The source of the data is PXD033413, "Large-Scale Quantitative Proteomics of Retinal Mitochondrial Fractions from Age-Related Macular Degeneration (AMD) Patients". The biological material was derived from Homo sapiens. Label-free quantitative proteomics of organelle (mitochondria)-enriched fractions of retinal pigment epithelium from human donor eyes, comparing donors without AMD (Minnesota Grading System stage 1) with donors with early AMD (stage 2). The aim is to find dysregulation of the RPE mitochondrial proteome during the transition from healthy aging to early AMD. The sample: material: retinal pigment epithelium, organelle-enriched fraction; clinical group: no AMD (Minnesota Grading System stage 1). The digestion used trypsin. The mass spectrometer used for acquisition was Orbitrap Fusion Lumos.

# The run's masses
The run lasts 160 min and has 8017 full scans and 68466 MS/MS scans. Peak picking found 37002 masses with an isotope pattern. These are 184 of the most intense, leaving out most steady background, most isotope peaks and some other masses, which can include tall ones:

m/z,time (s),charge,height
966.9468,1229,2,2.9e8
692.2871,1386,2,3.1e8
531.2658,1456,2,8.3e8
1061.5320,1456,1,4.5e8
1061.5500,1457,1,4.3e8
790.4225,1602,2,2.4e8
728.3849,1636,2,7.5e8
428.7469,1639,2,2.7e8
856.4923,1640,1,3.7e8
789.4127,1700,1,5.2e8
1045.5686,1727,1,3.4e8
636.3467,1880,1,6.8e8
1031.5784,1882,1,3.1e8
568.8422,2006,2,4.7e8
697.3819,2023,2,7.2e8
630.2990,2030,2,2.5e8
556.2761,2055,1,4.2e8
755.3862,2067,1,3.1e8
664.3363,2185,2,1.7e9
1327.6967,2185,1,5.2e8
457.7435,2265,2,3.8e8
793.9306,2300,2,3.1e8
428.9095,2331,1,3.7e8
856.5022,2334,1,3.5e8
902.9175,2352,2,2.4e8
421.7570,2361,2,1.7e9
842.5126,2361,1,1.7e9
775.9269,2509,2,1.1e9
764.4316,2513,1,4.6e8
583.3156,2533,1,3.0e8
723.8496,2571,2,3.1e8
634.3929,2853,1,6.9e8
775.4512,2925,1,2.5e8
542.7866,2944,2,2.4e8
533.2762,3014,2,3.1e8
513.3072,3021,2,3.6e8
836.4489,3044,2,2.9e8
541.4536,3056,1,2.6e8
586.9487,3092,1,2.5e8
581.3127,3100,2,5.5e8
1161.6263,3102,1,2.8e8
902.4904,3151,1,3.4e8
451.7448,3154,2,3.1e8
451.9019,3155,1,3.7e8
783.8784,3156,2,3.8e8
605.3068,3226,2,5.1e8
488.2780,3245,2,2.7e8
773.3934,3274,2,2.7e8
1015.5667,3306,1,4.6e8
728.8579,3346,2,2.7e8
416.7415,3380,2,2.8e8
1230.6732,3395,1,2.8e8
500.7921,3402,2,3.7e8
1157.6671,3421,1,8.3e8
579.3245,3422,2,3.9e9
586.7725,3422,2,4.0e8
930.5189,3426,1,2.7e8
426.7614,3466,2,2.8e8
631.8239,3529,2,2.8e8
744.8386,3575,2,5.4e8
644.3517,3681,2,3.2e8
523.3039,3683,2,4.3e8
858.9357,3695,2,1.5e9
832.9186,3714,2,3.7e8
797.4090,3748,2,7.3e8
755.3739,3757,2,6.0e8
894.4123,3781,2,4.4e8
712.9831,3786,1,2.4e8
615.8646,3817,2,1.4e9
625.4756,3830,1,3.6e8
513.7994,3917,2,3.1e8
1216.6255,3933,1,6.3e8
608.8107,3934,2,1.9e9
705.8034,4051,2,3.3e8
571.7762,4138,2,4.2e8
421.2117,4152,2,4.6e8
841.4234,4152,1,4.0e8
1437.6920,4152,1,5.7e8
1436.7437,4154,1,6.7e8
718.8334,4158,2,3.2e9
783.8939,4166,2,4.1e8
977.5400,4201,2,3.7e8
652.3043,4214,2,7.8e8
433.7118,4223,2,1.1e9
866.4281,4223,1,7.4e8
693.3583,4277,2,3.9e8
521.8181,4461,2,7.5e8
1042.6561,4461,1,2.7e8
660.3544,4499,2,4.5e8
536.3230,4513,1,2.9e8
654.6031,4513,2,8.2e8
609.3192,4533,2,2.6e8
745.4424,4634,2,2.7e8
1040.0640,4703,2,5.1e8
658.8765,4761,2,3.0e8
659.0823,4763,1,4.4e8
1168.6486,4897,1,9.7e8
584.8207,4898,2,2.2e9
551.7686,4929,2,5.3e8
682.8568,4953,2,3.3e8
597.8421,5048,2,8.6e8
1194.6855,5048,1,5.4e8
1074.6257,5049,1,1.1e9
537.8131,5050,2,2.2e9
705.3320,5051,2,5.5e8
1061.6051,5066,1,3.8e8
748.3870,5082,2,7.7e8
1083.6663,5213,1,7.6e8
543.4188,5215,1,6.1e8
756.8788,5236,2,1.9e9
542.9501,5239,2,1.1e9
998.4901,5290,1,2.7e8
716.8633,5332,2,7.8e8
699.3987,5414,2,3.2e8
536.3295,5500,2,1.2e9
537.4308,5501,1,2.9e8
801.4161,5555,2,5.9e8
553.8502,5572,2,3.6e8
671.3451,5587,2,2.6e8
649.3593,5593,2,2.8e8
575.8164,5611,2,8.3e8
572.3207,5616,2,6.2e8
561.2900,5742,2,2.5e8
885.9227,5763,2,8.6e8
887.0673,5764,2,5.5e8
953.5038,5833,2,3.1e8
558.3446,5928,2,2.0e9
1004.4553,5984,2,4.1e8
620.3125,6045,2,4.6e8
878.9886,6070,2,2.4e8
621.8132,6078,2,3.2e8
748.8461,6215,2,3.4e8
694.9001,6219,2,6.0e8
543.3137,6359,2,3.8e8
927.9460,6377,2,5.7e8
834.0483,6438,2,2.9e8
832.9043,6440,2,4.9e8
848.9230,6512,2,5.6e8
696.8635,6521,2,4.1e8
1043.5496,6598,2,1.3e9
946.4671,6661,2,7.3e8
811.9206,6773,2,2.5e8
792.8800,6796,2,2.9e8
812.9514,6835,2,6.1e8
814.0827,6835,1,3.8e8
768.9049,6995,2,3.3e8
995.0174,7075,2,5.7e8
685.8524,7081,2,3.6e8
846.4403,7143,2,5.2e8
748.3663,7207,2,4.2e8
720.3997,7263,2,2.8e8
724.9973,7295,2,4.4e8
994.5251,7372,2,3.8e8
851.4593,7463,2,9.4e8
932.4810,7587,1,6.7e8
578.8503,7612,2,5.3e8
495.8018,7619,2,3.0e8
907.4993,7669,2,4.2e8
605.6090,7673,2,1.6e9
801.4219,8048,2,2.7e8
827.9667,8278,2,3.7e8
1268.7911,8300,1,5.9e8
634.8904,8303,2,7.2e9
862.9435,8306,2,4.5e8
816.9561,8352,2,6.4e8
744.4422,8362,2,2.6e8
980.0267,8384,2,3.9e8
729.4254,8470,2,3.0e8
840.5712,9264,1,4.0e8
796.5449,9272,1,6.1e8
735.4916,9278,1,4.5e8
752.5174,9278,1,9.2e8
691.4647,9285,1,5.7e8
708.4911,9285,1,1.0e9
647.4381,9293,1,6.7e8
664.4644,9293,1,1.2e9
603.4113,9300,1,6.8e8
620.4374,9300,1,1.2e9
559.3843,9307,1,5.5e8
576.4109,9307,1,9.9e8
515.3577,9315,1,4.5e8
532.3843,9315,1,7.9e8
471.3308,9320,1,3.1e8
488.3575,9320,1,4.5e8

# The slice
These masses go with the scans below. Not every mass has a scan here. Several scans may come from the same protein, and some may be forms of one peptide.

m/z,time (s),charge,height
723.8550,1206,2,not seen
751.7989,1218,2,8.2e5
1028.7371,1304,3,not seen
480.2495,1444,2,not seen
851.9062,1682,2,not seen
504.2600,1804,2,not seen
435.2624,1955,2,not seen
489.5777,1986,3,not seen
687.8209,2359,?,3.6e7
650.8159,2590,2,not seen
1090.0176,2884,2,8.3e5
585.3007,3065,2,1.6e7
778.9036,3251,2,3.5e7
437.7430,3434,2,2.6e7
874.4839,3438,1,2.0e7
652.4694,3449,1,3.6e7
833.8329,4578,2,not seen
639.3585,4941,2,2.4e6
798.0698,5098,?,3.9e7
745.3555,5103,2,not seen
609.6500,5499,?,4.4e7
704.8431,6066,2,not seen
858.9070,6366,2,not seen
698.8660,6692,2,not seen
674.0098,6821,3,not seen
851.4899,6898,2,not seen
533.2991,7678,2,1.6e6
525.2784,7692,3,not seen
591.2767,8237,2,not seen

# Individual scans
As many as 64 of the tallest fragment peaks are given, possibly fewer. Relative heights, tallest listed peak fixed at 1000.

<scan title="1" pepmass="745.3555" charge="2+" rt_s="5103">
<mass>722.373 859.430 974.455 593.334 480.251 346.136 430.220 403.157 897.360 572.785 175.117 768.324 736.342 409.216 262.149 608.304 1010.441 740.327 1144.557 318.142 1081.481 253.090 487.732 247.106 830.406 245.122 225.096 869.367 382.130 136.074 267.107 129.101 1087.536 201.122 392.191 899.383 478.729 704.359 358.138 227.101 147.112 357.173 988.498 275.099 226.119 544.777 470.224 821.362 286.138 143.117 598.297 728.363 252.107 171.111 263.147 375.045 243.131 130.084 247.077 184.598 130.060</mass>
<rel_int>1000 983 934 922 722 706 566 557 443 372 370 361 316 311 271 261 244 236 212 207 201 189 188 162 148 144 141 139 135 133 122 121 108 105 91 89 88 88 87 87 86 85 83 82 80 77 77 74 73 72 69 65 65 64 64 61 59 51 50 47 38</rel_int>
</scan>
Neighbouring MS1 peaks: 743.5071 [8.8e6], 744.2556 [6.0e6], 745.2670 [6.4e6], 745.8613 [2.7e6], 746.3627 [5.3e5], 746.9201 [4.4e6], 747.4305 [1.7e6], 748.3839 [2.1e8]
Peptide: (-17.03)-QYAGLDHELAFSR
Match probability: 99%
Not ruled out: none
Protein: Sigma non-opioid intracellular receptor 1 (SIGMAR1, Q99720)
Annotated peaks: 136.074 is imm Y | 143.117 is int GL-CO | 171.111 is int GL | 175.117 is y1 | 225.096 is int DH-CO | 243.131 is int EL | 245.122 is y2-NH3 | 247.106 is a2 | 253.090 is int DH | 262.149 is y2 | 267.107 is int HE | 275.099 is b2 | 286.138 is int GLD | 318.142 is a3 | 346.136 is b3 | 357.173 is int AGLD | 382.130 is int DHE | 392.191 is y3-NH3 | 403.157 is b4 | 409.216 is y3 | 430.220 is y7 2+ | 478.729 is y8-H2O 2+ | 480.251 is y4 | 487.732 is y8 2+ | 572.785 is y10 2+ | 593.334 is y5 | 608.304 is y11 2+ | 704.359 is y6-H2O | 722.373 is y6 | 736.342 is prec-H2O 2+ | 740.327 is a7 | 768.324 is b7 | 859.430 is y7 | 869.367 is a8 | 897.360 is b8 | 974.455 is y8 | 1010.441 is b9 | 1081.481 is b10 | 1087.536 is y9 | 1144.557 is y10

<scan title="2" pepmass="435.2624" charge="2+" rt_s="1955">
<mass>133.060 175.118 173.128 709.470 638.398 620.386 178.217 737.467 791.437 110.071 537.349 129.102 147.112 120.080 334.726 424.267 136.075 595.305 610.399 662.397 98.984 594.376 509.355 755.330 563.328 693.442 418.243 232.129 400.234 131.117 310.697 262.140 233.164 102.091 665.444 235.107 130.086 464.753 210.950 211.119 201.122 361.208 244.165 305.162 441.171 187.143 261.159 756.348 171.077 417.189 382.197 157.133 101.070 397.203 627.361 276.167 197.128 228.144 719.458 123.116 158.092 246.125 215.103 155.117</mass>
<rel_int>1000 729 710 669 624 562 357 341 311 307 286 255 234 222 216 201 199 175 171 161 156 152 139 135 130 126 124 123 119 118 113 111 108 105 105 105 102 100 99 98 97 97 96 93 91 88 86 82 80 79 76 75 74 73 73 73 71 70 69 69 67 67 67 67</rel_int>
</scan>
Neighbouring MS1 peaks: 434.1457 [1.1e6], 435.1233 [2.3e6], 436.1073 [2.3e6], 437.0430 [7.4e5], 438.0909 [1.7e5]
Peptide: ARPVITVN
Match probability: 98%
Not ruled out: none
Protein: Integrin alpha-V (ITGAV, P06756)
Annotated peaks: 133.060 is y1 | 211.119 is b2-NH3 | 215.103 is y2-NH3 | 228.144 is b2 | 232.129 is y2 | 310.697 is b6-H2O 2+ | 424.267 is b4 | 509.355 is a5 | 537.349 is b5 | 610.399 is a6 | 620.386 is b6-H2O | 638.398 is b6 | 709.470 is a7 | 719.458 is b7-H2O | 737.467 is b7

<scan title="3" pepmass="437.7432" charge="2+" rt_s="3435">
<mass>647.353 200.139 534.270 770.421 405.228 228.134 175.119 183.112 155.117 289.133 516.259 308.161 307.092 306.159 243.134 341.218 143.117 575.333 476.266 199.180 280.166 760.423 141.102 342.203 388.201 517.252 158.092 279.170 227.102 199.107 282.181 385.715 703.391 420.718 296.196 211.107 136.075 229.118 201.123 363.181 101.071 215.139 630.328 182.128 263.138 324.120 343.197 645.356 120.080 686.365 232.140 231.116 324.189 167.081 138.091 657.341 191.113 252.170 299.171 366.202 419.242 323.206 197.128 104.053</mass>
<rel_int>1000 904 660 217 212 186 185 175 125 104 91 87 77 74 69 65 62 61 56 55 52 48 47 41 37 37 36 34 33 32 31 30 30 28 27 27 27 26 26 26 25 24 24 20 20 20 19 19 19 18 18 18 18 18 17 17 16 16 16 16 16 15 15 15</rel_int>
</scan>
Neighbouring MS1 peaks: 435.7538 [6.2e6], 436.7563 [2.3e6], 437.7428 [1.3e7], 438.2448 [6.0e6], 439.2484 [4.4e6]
Peptide: NLIEVMR
Match probability: 99%
Not ruled out: none
Protein: Sorting and assembly machinery component 50 homolog (SAMM50, Q9Y512)
Annotated peaks: 104.053 is imm M | 158.092 is y1-NH3 | 175.119 is y1 | 200.139 is a2 | 201.123 is int EV-CO | 211.107 is b2-NH3 | 215.139 is int IE-CO | 228.134 is b2 | 229.118 is int EV | 231.116 is int VM | 243.134 is int IE | 289.133 is y2-NH3 | 306.159 is y2 | 323.206 is b3-H2O | 324.189 is b3-NH3 | 341.218 is b3 | 342.203 is int IEV | 388.201 is y3-NH3 | 405.228 is y3 | 516.259 is y4-H2O | 534.270 is y4 | 630.328 is y5-NH3 | 647.353 is y5

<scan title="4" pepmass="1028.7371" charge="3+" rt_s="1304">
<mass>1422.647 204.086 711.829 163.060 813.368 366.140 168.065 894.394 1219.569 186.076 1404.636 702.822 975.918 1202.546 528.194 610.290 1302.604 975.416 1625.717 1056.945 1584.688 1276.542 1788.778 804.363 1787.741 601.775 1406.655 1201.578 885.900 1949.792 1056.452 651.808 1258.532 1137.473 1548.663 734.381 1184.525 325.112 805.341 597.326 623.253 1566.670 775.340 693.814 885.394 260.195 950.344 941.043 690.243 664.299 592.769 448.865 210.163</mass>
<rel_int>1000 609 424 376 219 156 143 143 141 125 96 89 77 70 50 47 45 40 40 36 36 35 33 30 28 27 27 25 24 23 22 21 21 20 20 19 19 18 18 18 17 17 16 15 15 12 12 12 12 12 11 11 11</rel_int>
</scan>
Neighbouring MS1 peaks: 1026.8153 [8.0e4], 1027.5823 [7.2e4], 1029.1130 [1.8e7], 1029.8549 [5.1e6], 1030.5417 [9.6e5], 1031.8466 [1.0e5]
Peptide: ENQN(+1864.63)HSYSLK
Match probability: 90%
Not ruled out: none
Protein: Integrin alpha-V (ITGAV, P06756)
Annotated peaks: 168.065 is ox HexNAc-2H2O | 186.076 is ox HexNAc-H2O | 204.086 is ox HexNAc | 260.195 is y2 | 366.140 is ox HexHexNAc | 528.194 is ox Hex2HexNAc | 597.326 is y5 | 610.290 is Y0 2+ | 623.253 is b5 | 711.829 is Y1 2+ | 734.381 is y6 | 813.368 is Y2 2+ | 894.394 is Y3 2+ | 975.416 is Y4 2+ | 975.918 is Y4 2+ isotope | 1056.452 is b9-NH3 | 1219.569 is Y0 | 1422.647 is Y1 | 1625.717 is Y2

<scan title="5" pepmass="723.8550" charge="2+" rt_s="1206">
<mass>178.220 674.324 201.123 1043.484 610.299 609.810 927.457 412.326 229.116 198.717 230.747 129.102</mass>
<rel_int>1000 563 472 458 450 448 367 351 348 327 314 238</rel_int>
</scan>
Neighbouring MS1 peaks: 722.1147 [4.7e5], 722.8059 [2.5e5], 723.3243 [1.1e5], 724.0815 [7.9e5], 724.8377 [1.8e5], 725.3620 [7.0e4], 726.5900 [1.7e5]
Peptide: VENSNKEEIQEK
Match probability: 90%
Not ruled out: none
Protein: A-kinase anchor protein 9 (AKAP9, Q99996)
Annotated peaks: 129.102 is y1-H2O | 201.123 is a2 | 229.116 is b2 | 609.810 is y10 2+ | 674.324 is y11 2+ | 1043.484 is b9

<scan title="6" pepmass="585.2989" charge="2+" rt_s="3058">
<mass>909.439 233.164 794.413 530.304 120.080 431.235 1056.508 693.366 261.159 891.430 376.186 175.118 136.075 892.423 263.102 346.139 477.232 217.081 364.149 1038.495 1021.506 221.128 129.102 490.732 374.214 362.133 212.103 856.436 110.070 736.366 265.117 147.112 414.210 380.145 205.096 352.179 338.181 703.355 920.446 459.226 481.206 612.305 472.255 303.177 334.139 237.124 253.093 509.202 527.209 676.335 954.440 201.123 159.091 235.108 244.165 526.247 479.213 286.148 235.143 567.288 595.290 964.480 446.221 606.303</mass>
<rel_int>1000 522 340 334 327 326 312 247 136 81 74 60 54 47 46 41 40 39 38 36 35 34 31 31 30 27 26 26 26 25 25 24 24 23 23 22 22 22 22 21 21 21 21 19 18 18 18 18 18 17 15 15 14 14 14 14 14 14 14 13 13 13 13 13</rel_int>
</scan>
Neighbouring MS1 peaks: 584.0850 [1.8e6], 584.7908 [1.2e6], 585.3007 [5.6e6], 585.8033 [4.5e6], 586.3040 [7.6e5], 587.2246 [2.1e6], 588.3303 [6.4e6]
Peptide: IFDTYVGAQR
Match probability: 99%
Not ruled out: none
Protein: ELMO domain-containing protein 2 (ELMOD2, Q8IZ81)
Annotated peaks: 120.080 is imm F | 136.075 is imm Y | 175.118 is y1 | 217.081 is int DT | 233.164 is a2 | 235.108 is int FD-CO | 237.124 is int TY-CO | 261.159 is b2 | 263.102 is int FD | 265.117 is int TY | 286.148 is y2-NH3 | 303.177 is y2 | 346.139 is int FDT-H2O | 362.133 is int DTY-H2O | 364.149 is int FDT | 374.214 is y3 | 376.186 is b3 | 380.145 is int DTY | 414.210 is y4-NH3 | 431.235 is y4 | 446.221 is y8-H2O 2+ | 459.226 is b4-H2O | 477.232 is b4 | 479.213 is int DTYV | 527.209 is int FDTY | 530.304 is y5 | 676.335 is y6-NH3 | 693.366 is y6 | 794.413 is y7 | 891.430 is y8-H2O | 909.439 is y8 | 1038.495 is y9-H2O | 1056.508 is y9

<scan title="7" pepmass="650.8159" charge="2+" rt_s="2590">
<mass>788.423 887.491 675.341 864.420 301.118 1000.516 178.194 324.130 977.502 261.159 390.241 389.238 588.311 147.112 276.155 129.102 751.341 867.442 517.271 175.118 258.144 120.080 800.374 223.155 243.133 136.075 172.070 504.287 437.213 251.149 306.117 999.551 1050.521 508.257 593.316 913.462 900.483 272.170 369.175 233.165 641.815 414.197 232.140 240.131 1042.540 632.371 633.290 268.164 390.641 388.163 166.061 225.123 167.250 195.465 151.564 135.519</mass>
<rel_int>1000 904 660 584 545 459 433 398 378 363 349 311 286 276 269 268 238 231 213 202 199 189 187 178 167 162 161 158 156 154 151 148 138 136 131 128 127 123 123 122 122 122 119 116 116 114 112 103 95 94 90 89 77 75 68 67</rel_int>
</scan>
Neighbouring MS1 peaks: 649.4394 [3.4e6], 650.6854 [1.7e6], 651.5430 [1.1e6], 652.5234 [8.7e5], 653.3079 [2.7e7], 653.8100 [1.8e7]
Peptide: EGHILQDFEGR
Match probability: 99%
Not ruled out: none
Protein: Transforming growth factor-beta receptor-associated protein 1 (TGFBRAP1, Q8WUH2)
Annotated peaks: 120.080 is imm F | 175.118 is y1 | 232.140 is y2 | 306.117 is b3-H2O | 324.130 is b3 | 437.213 is b4 | 641.815 is prec-H2O 2+ | 751.341 is y6 | 864.420 is y7 | 977.502 is y8

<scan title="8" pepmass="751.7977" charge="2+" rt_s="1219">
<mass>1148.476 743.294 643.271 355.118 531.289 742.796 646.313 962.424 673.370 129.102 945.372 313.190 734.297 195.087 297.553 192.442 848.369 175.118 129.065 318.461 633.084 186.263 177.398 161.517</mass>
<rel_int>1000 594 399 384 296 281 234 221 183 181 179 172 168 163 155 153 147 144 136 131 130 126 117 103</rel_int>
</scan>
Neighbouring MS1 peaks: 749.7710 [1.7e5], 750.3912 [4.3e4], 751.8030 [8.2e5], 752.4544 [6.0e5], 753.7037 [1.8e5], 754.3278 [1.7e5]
Peptide: C(+57.02)GHGENSDDLNER
Match probability: 99%
Not ruled out: none
Protein: Phosphatidylinositol-3,5-bisphosphate 3-phosphatase MTMR3 (MTMR3, Q13615)
Annotated peaks: 175.118 is y1 | 195.087 is int GH | 355.118 is b3 | 531.289 is y4 | 643.271 is y11 2+ | 646.313 is y5 | 742.796 is prec-H2O 2+ | 848.369 is y7 | 962.424 is y8 | 1148.476 is y10

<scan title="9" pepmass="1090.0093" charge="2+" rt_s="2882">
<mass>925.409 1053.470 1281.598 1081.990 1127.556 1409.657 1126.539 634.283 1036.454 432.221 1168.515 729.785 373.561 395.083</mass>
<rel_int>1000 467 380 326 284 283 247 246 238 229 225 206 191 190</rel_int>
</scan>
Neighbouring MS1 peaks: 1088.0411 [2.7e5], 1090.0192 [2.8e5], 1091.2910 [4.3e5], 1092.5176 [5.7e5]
Peptide: IFGDLSHQLDQPGHSDEQR
Match probability: 90%
Not ruled out: none
Protein: Bridging integrator 3 (BIN3, Q9NQY0)
Annotated peaks: 432.221 is y3 | 634.283 is y5 | 925.409 is y8 | 1036.454 is y9-NH3 | 1053.470 is y9 | 1126.539 is b10 | 1168.515 is y10 | 1281.598 is y11 | 1409.657 is y12

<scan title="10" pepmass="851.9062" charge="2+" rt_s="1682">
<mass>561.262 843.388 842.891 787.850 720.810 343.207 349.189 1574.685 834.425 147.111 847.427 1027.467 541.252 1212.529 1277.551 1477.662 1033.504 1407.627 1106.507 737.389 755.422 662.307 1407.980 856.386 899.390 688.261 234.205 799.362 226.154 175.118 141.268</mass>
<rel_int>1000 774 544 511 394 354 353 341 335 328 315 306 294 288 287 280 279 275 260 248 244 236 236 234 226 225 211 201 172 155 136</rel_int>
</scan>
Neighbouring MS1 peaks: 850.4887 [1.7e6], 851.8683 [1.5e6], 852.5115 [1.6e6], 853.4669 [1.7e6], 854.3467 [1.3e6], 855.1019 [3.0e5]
Peptide: KPAEDEWGKTPDAMK
Match probability: 99%
Not ruled out: none
Protein: Ferritin light chain (FTL, P02792)
Annotated peaks: 147.111 is y1 | 226.154 is b2 | 349.189 is y3 | 541.252 is b5 | 561.262 is y5 | 662.307 is y6 | 787.850 is y14 2+ | 842.891 is prec-H2O 2+ | 843.388 is prec-NH3 2+ | 847.427 is y8 | 856.386 is b7 | 1033.504 is y9 | 1277.551 is y11 | 1407.627 is b13-H2O | 1477.662 is y13 | 1574.685 is y14

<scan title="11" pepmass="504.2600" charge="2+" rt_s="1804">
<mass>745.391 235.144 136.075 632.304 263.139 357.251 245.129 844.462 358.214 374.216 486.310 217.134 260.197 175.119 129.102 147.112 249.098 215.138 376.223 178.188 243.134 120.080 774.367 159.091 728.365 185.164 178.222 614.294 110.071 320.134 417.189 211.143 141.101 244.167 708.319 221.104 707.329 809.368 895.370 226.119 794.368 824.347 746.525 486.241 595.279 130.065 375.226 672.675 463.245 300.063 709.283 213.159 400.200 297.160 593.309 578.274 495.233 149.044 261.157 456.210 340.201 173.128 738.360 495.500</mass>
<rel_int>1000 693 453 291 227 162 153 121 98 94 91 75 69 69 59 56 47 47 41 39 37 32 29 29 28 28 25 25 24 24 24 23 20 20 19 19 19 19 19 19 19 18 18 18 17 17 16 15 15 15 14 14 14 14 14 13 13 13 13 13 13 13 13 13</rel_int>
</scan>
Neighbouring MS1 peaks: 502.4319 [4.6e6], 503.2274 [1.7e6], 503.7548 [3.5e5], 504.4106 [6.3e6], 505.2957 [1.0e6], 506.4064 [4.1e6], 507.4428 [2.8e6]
Peptide: YVLEEAQR
Match probability: 99%
Not ruled out: none
Protein: Oxysterol-binding protein-related protein 8 (OSBPL8, Q9BZF1)
Annotated peaks: 136.075 is imm Y | 175.119 is y1 | 185.164 is int VL-CO | 213.159 is int VL | 215.138 is int LE-CO | 235.144 is a2 | 243.134 is int LE | 245.129 is b2-H2O | 263.139 is b2 | 358.214 is b3-H2O | 374.216 is y3 | 376.223 is b3 | 614.294 is y5-H2O | 632.304 is y5 | 728.365 is y6-NH3 | 745.391 is y6 | 844.462 is y7

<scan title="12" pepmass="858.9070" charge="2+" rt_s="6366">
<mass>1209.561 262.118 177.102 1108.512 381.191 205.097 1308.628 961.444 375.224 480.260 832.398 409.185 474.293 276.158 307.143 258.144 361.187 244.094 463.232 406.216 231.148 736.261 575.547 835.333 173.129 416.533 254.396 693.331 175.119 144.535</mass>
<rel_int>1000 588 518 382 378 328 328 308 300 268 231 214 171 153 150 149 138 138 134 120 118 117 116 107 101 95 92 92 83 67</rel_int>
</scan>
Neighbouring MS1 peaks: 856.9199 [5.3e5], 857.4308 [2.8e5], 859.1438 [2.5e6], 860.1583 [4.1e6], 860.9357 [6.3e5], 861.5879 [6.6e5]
Peptide: GFGFVTFENEDVVEK
Match probability: 99%
Not ruled out: none
Protein: RNA-binding protein Musashi homolog 2 (MSI2, Q96DH6)
Annotated peaks: 177.102 is a2 | 205.097 is b2 | 244.094 is int EN | 258.144 is y2-H2O | 262.118 is b3 | 276.158 is y2 | 375.224 is y3 | 381.191 is a4 | 409.185 is b4 | 474.293 is y4 | 832.398 is y7 | 961.444 is y8 | 1108.512 is y9 | 1209.561 is y10 | 1308.628 is y11

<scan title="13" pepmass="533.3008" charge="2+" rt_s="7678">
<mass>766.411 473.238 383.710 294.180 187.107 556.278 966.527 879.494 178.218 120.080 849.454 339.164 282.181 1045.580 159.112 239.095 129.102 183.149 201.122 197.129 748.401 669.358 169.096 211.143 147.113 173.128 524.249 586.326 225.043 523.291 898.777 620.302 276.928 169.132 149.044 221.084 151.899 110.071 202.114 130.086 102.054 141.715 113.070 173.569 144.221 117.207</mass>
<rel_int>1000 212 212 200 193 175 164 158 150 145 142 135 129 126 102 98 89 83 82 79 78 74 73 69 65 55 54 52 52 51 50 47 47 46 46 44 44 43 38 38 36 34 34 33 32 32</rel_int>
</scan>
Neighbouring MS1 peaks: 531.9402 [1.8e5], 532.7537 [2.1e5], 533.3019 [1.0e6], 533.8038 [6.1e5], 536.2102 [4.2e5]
Peptide: VSLPLFDFK
Match probability: 99%
Not ruled out: none
Protein: Phosphatidylinositol 4-phosphate 3-kinase C2 domain-containing subunit alpha (PIK3C2A, O00443)
Annotated peaks: 120.080 is imm F | 129.102 is y1-H2O | 130.086 is y1-NH3 | 147.113 is y1 | 159.112 is a2 | 169.096 is b2-H2O | 173.128 is int SL-CO | 183.149 is int LP-CO | 187.107 is b2 | 201.122 is int SL | 211.143 is int LP | 282.181 is b3-H2O | 294.180 is y2 | 383.710 is y6 2+ | 473.238 is int PLFD | 556.278 is y4 | 620.302 is int PLFDF | 669.358 is y5 | 748.401 is y6-H2O | 766.411 is y6 | 879.494 is y7 | 966.527 is y8

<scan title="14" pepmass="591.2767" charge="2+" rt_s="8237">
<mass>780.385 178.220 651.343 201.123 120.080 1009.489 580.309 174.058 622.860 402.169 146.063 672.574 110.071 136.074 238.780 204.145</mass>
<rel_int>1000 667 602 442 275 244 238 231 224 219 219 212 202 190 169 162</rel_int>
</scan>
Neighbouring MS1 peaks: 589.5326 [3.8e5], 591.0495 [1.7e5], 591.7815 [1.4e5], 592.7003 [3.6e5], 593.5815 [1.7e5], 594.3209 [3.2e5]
Peptide: (+42.01)-MDIEAYLER
Match probability: 99%
Not ruled out: none
Protein: Arylamine N-acetyltransferase 1 (NAT1, P18440)
Annotated peaks: 136.074 is imm Y | 146.063 is a1 | 174.058 is b1 | 402.169 is b3 | 580.309 is y4 | 651.343 is y5 | 780.385 is y6

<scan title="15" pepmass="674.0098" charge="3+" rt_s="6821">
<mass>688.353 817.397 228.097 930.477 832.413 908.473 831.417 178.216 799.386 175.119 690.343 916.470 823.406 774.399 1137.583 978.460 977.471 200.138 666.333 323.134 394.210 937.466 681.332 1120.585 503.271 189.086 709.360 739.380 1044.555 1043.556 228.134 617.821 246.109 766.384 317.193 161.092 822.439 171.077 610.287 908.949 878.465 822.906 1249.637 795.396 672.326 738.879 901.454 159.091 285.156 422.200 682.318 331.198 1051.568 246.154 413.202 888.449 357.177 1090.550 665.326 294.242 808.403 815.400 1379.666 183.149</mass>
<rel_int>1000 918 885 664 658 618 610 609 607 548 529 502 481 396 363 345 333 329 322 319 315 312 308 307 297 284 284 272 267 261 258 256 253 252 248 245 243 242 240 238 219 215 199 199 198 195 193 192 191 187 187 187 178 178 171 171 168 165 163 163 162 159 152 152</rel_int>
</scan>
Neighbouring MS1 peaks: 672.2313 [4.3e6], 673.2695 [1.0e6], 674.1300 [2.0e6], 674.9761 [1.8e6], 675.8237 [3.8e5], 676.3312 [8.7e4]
Peptide: no peptide assigned

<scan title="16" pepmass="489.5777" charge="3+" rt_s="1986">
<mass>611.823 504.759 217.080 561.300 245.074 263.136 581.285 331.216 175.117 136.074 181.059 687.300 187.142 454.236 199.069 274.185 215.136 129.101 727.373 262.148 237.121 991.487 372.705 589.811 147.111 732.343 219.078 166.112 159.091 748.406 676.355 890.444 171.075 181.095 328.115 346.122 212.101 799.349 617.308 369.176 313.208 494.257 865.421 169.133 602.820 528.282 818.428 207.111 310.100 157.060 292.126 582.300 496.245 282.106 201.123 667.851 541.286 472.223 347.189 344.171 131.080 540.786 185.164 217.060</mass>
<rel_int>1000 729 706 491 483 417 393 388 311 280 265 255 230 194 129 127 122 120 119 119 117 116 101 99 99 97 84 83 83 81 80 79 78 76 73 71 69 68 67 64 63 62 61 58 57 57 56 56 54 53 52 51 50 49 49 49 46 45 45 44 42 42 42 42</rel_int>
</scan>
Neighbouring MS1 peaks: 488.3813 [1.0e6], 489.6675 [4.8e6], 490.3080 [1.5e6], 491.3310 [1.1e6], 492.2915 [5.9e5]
Peptide: DETLTYAQVDRR
Match probability: 99%
Not ruled out: none
Protein: Long-chain fatty acid transport protein 2 (SLC27A2, O14975)
Annotated peaks: 136.074 is imm Y | 166.112 is y2 2+ | 175.117 is y1 | 187.142 is int TL-CO | 215.136 is int TL | 217.080 is a2 | 245.074 is b2 | 313.208 is y2-H2O | 331.216 is y2 | 346.122 is b3 | 372.705 is y6 2+ | 454.236 is y7 2+ | 496.245 is y8-NH3 2+ | 504.759 is y8 2+ | 528.282 is y4-NH3 | 561.300 is y9 2+ | 602.820 is y10-H2O 2+ | 611.823 is y10 2+ | 727.373 is y6-NH3 | 890.444 is y7-NH3 | 991.487 is y8-NH3

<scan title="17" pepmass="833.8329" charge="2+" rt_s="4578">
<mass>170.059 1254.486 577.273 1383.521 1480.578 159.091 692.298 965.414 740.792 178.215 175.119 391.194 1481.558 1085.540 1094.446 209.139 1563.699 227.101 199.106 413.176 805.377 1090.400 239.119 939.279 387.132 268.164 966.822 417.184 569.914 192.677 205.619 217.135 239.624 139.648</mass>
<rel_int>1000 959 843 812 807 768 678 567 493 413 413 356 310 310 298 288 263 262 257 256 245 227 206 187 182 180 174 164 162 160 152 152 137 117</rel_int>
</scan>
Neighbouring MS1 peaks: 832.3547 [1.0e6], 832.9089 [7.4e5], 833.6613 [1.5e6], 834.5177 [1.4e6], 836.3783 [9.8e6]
Peptide: WPEC(+57.02)EC(+57.02)IDWSER
Match probability: 99%
Not ruled out: none
Protein: Transmembrane protein 50B (TMEM50B, P56557)
Annotated peaks: 159.091 is imm W | 175.119 is y1 | 199.106 is int PE-CO | 227.101 is int PE | 387.132 is int PEC(+57.02) | 391.194 is y3 | 413.176 is b3 | 577.273 is y4 | 692.298 is y5 | 740.792 is y11 2+ | 805.377 is y6 | 965.414 is y7 | 1090.400 is b8 | 1094.446 is y8 | 1254.486 is y9 | 1383.521 is y10 | 1480.578 is y11

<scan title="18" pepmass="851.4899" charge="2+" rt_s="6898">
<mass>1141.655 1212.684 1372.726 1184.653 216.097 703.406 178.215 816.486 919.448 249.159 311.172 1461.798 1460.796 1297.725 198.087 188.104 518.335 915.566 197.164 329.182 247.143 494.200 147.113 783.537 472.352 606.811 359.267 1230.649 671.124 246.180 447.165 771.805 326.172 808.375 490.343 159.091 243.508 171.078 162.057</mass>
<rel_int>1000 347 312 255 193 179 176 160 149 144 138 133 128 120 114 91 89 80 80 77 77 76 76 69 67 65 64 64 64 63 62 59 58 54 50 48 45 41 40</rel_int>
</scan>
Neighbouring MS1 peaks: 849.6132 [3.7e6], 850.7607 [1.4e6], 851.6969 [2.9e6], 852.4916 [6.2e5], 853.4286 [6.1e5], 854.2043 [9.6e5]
Peptide: KIYIGDDNPLTLIVK
Match probability: 99%
Not ruled out: none
Protein: Integrin alpha-V (ITGAV, P06756)
Annotated peaks: 147.113 is y1 | 246.180 is y2 | 359.267 is y3 | 472.352 is y4 | 490.343 is a4 | 518.335 is b4 | 606.811 is b11-H2O 2+ | 783.537 is y7 | 919.448 is b8 | 1184.653 is y11 | 1230.649 is b11 | 1297.725 is y12 | 1460.796 is y13 | 1461.798 is y13 isotope
Probably co-isolated: NTLC(+57.02)APEVISLINTR, 2+, precursor 850.95. Ions: 216.097 is b2 | 329.182 is b3 | 703.406 is y6 | 915.566 is y8 | 1141.655 is y10 | 1372.726 is y12

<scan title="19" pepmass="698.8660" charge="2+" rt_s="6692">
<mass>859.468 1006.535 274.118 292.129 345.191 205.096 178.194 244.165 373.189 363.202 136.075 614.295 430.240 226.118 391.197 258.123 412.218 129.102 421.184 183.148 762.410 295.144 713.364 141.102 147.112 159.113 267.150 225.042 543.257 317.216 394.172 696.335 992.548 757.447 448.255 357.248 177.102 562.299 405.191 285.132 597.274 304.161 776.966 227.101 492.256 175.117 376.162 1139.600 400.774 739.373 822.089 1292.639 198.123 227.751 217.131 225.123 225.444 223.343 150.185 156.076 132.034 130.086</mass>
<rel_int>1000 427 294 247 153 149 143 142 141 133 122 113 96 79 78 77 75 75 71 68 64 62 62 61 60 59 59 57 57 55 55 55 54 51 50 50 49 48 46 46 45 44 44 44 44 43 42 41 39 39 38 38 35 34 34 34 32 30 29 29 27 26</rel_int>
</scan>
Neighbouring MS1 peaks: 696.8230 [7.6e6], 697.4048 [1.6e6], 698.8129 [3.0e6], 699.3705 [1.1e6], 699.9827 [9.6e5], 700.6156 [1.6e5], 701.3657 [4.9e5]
Peptide: FGSVFPSLNMAVK
Match probability: 99%
Not ruled out: none
Protein: Bridging integrator 3 (BIN3, Q9NQY0)
Annotated peaks: 129.102 is y1-H2O | 130.086 is y1-NH3 | 147.112 is y1 | 177.102 is a2 | 205.096 is b2 | 274.118 is b3-H2O | 292.129 is b3 | 317.216 is y3 | 363.202 is a4 | 373.189 is b4-H2O | 391.197 is b4 | 412.218 is int PSLN | 430.240 is y8 2+ | 448.255 is y4 | 543.257 is int PSLNM | 562.299 is y5 | 614.295 is int PSLNMA | 762.410 is y7 | 859.468 is y8 | 1006.535 is y9

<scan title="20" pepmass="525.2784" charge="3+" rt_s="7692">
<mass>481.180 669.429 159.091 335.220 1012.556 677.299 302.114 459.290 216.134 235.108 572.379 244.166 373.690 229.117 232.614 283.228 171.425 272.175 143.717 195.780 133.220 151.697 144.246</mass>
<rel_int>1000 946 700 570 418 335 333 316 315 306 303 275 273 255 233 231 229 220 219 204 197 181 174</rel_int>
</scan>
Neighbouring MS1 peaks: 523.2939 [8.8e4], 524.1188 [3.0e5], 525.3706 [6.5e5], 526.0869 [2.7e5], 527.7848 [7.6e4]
Peptide: FDWLDLDPLSKPK
Match probability: 99%
Not ruled out: none
Protein: Phosphatidylinositol 4-phosphate 3-kinase C2 domain-containing subunit alpha (PIK3C2A, O00443)
Annotated peaks: 159.091 is imm W | 216.134 is int SK | 229.117 is int LD | 235.108 is a2 | 244.166 is y2 | 302.114 is int DW | 335.220 is y6 2+ | 459.290 is y4 | 572.379 is y5 | 669.429 is y6 | 677.299 is b5 | 1012.556 is y9

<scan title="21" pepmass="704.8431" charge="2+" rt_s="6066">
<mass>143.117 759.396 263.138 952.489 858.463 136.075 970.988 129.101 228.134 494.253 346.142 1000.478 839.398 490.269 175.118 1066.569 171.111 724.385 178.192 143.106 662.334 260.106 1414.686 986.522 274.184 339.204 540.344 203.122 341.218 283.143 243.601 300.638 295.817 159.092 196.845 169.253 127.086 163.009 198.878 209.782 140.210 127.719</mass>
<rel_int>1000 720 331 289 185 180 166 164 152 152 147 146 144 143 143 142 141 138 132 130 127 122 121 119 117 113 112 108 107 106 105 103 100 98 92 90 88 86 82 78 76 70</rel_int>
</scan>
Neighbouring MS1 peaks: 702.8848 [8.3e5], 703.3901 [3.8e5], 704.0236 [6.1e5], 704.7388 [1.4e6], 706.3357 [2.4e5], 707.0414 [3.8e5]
Peptide: AMGYQVPPFGWR
Match probability: 99%
Not ruled out: none
Protein: Non-lysosomal glucosylceramidase (GBA2, Q9HCG7)
Annotated peaks: 136.075 is imm Y | 159.092 is imm W | 175.118 is y1 | 260.106 is b3 | 759.396 is y6 | 858.463 is y7 | 986.522 is y8

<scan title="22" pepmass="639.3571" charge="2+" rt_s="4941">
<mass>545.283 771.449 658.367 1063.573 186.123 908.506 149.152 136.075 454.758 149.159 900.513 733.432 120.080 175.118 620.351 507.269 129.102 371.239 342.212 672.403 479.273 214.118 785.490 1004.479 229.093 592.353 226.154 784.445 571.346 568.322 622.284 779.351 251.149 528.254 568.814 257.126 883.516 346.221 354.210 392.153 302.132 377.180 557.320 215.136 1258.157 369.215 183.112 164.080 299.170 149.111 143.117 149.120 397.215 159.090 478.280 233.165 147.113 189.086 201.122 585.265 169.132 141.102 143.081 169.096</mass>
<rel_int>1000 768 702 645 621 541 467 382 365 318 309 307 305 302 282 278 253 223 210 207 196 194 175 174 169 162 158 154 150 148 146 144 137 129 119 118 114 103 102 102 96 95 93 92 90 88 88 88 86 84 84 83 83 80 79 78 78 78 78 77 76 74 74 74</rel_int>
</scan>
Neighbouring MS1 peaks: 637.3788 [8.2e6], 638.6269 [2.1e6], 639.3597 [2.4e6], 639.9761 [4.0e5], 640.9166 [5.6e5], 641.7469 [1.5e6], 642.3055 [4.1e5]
Peptide: AAGGLHLLPWSR
Match probability: 99%
Not ruled out: none
Protein: Uncharacterized protein KIAA2013 (KIAA2013, Q8IYS2)
Annotated peaks: 143.081 is b2 | 159.090 is imm W | 175.118 is y1 | 257.126 is b4 | 299.170 is int AGGL | 454.758 is y7 2+ | 479.273 is a6 | 507.269 is b6 | 528.254 is y4-NH3 | 545.283 is y4 | 568.322 is y10 2+ | 592.353 is a7 | 620.351 is b7 | 658.367 is y5 | 733.432 is b8 | 771.449 is y6 | 908.506 is y7

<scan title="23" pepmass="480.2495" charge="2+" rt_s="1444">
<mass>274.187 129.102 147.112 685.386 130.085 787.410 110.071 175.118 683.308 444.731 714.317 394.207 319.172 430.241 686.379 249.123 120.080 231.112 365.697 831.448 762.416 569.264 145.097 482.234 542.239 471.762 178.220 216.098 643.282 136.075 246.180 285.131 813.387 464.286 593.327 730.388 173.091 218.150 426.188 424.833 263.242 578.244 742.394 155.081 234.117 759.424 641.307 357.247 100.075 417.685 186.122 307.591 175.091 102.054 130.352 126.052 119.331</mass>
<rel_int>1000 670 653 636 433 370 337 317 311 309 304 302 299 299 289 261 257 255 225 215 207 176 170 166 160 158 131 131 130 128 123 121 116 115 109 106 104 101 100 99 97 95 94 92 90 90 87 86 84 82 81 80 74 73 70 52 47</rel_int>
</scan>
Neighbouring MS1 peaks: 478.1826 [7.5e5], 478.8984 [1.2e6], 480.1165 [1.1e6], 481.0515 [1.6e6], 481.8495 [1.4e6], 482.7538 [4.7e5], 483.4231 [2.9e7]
Peptide: ATGHEFAVK
Match probability: 99%
Not ruled out: none
Protein: Phosphorylase b kinase gamma catalytic chain, liver/testis isoform (PHKG2, P15735)
Annotated peaks: 102.054 is imm E | 110.071 is imm H | 120.080 is imm F | 129.102 is y1-H2O | 130.085 is y1-NH3 | 145.097 is a2 | 147.112 is y1 | 155.081 is b2-H2O | 173.091 is b2 | 246.180 is y2 | 365.697 is y6 2+ | 394.207 is y7 2+ | 444.731 is y8 2+ | 464.286 is y4 | 593.327 is y5 | 643.282 is b6 | 714.317 is b7 | 730.388 is y6 | 787.410 is y7 | 813.387 is b8

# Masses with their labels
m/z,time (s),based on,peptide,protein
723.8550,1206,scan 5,VENSNKEEIQEK,AKAP9
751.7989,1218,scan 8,C(+57.02)GHGENSDDLNER,MTMR3
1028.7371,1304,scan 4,ENQN(+1864.63)HSYSLK,ITGAV
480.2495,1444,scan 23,ATGHEFAVK,PHKG2
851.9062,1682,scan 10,KPAEDEWGKTPDAMK,FTL
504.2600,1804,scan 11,YVLEEAQR,OSBPL8
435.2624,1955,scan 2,ARPVITVN,ITGAV
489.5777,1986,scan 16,DETLTYAQVDRR,SLC27A2
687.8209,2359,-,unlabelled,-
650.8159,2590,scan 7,EGHILQDFEGR,TGFBRAP1
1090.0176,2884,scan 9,IFGDLSHQLDQPGHSDEQR,BIN3
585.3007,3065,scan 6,IFDTYVGAQR,ELMOD2
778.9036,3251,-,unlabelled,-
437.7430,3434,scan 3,NLIEVMR,SAMM50
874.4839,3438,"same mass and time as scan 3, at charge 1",NLIEVMR,SAMM50
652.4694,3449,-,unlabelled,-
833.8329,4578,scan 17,WPEC(+57.02)EC(+57.02)IDWSER,TMEM50B
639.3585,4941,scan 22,AAGGLHLLPWSR,KIAA2013
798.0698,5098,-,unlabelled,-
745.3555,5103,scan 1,(-17.03)-QYAGLDHELAFSR,SIGMAR1
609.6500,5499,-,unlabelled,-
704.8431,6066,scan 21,AMGYQVPPFGWR,GBA2
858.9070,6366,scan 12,GFGFVTFENEDVVEK,MSI2
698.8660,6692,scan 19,FGSVFPSLNMAVK,BIN3
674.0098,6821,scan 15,unlabelled,-
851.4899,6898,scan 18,KIYIGDDNPLTLIVK,ITGAV
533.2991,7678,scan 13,VSLPLFDFK,PIK3C2A
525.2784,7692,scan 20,FDWLDLDPLSKPK,PIK3C2A
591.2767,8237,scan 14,(+42.01)-MDIEAYLER,NAT1

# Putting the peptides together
- Scans 2, 4 and 18: 3 peptides of Integrin alpha-V (ITGAV, P06756). These scans cover residues 467-474, 646-660 and 942-951 of its 1048 residues.
- Scans 9 and 19: 2 peptides of Bridging integrator 3 (BIN3, Q9NQY0). These scans cover residues 114-126 and 215-233 of its 253 residues.
- Scans 13 and 20: 2 peptides of Phosphatidylinositol 4-phosphate 3-kinase C2 domain-containing subunit alpha (PIK3C2A, O00443). These scans cover residues 268-280 and 791-799 of its 1686 residues.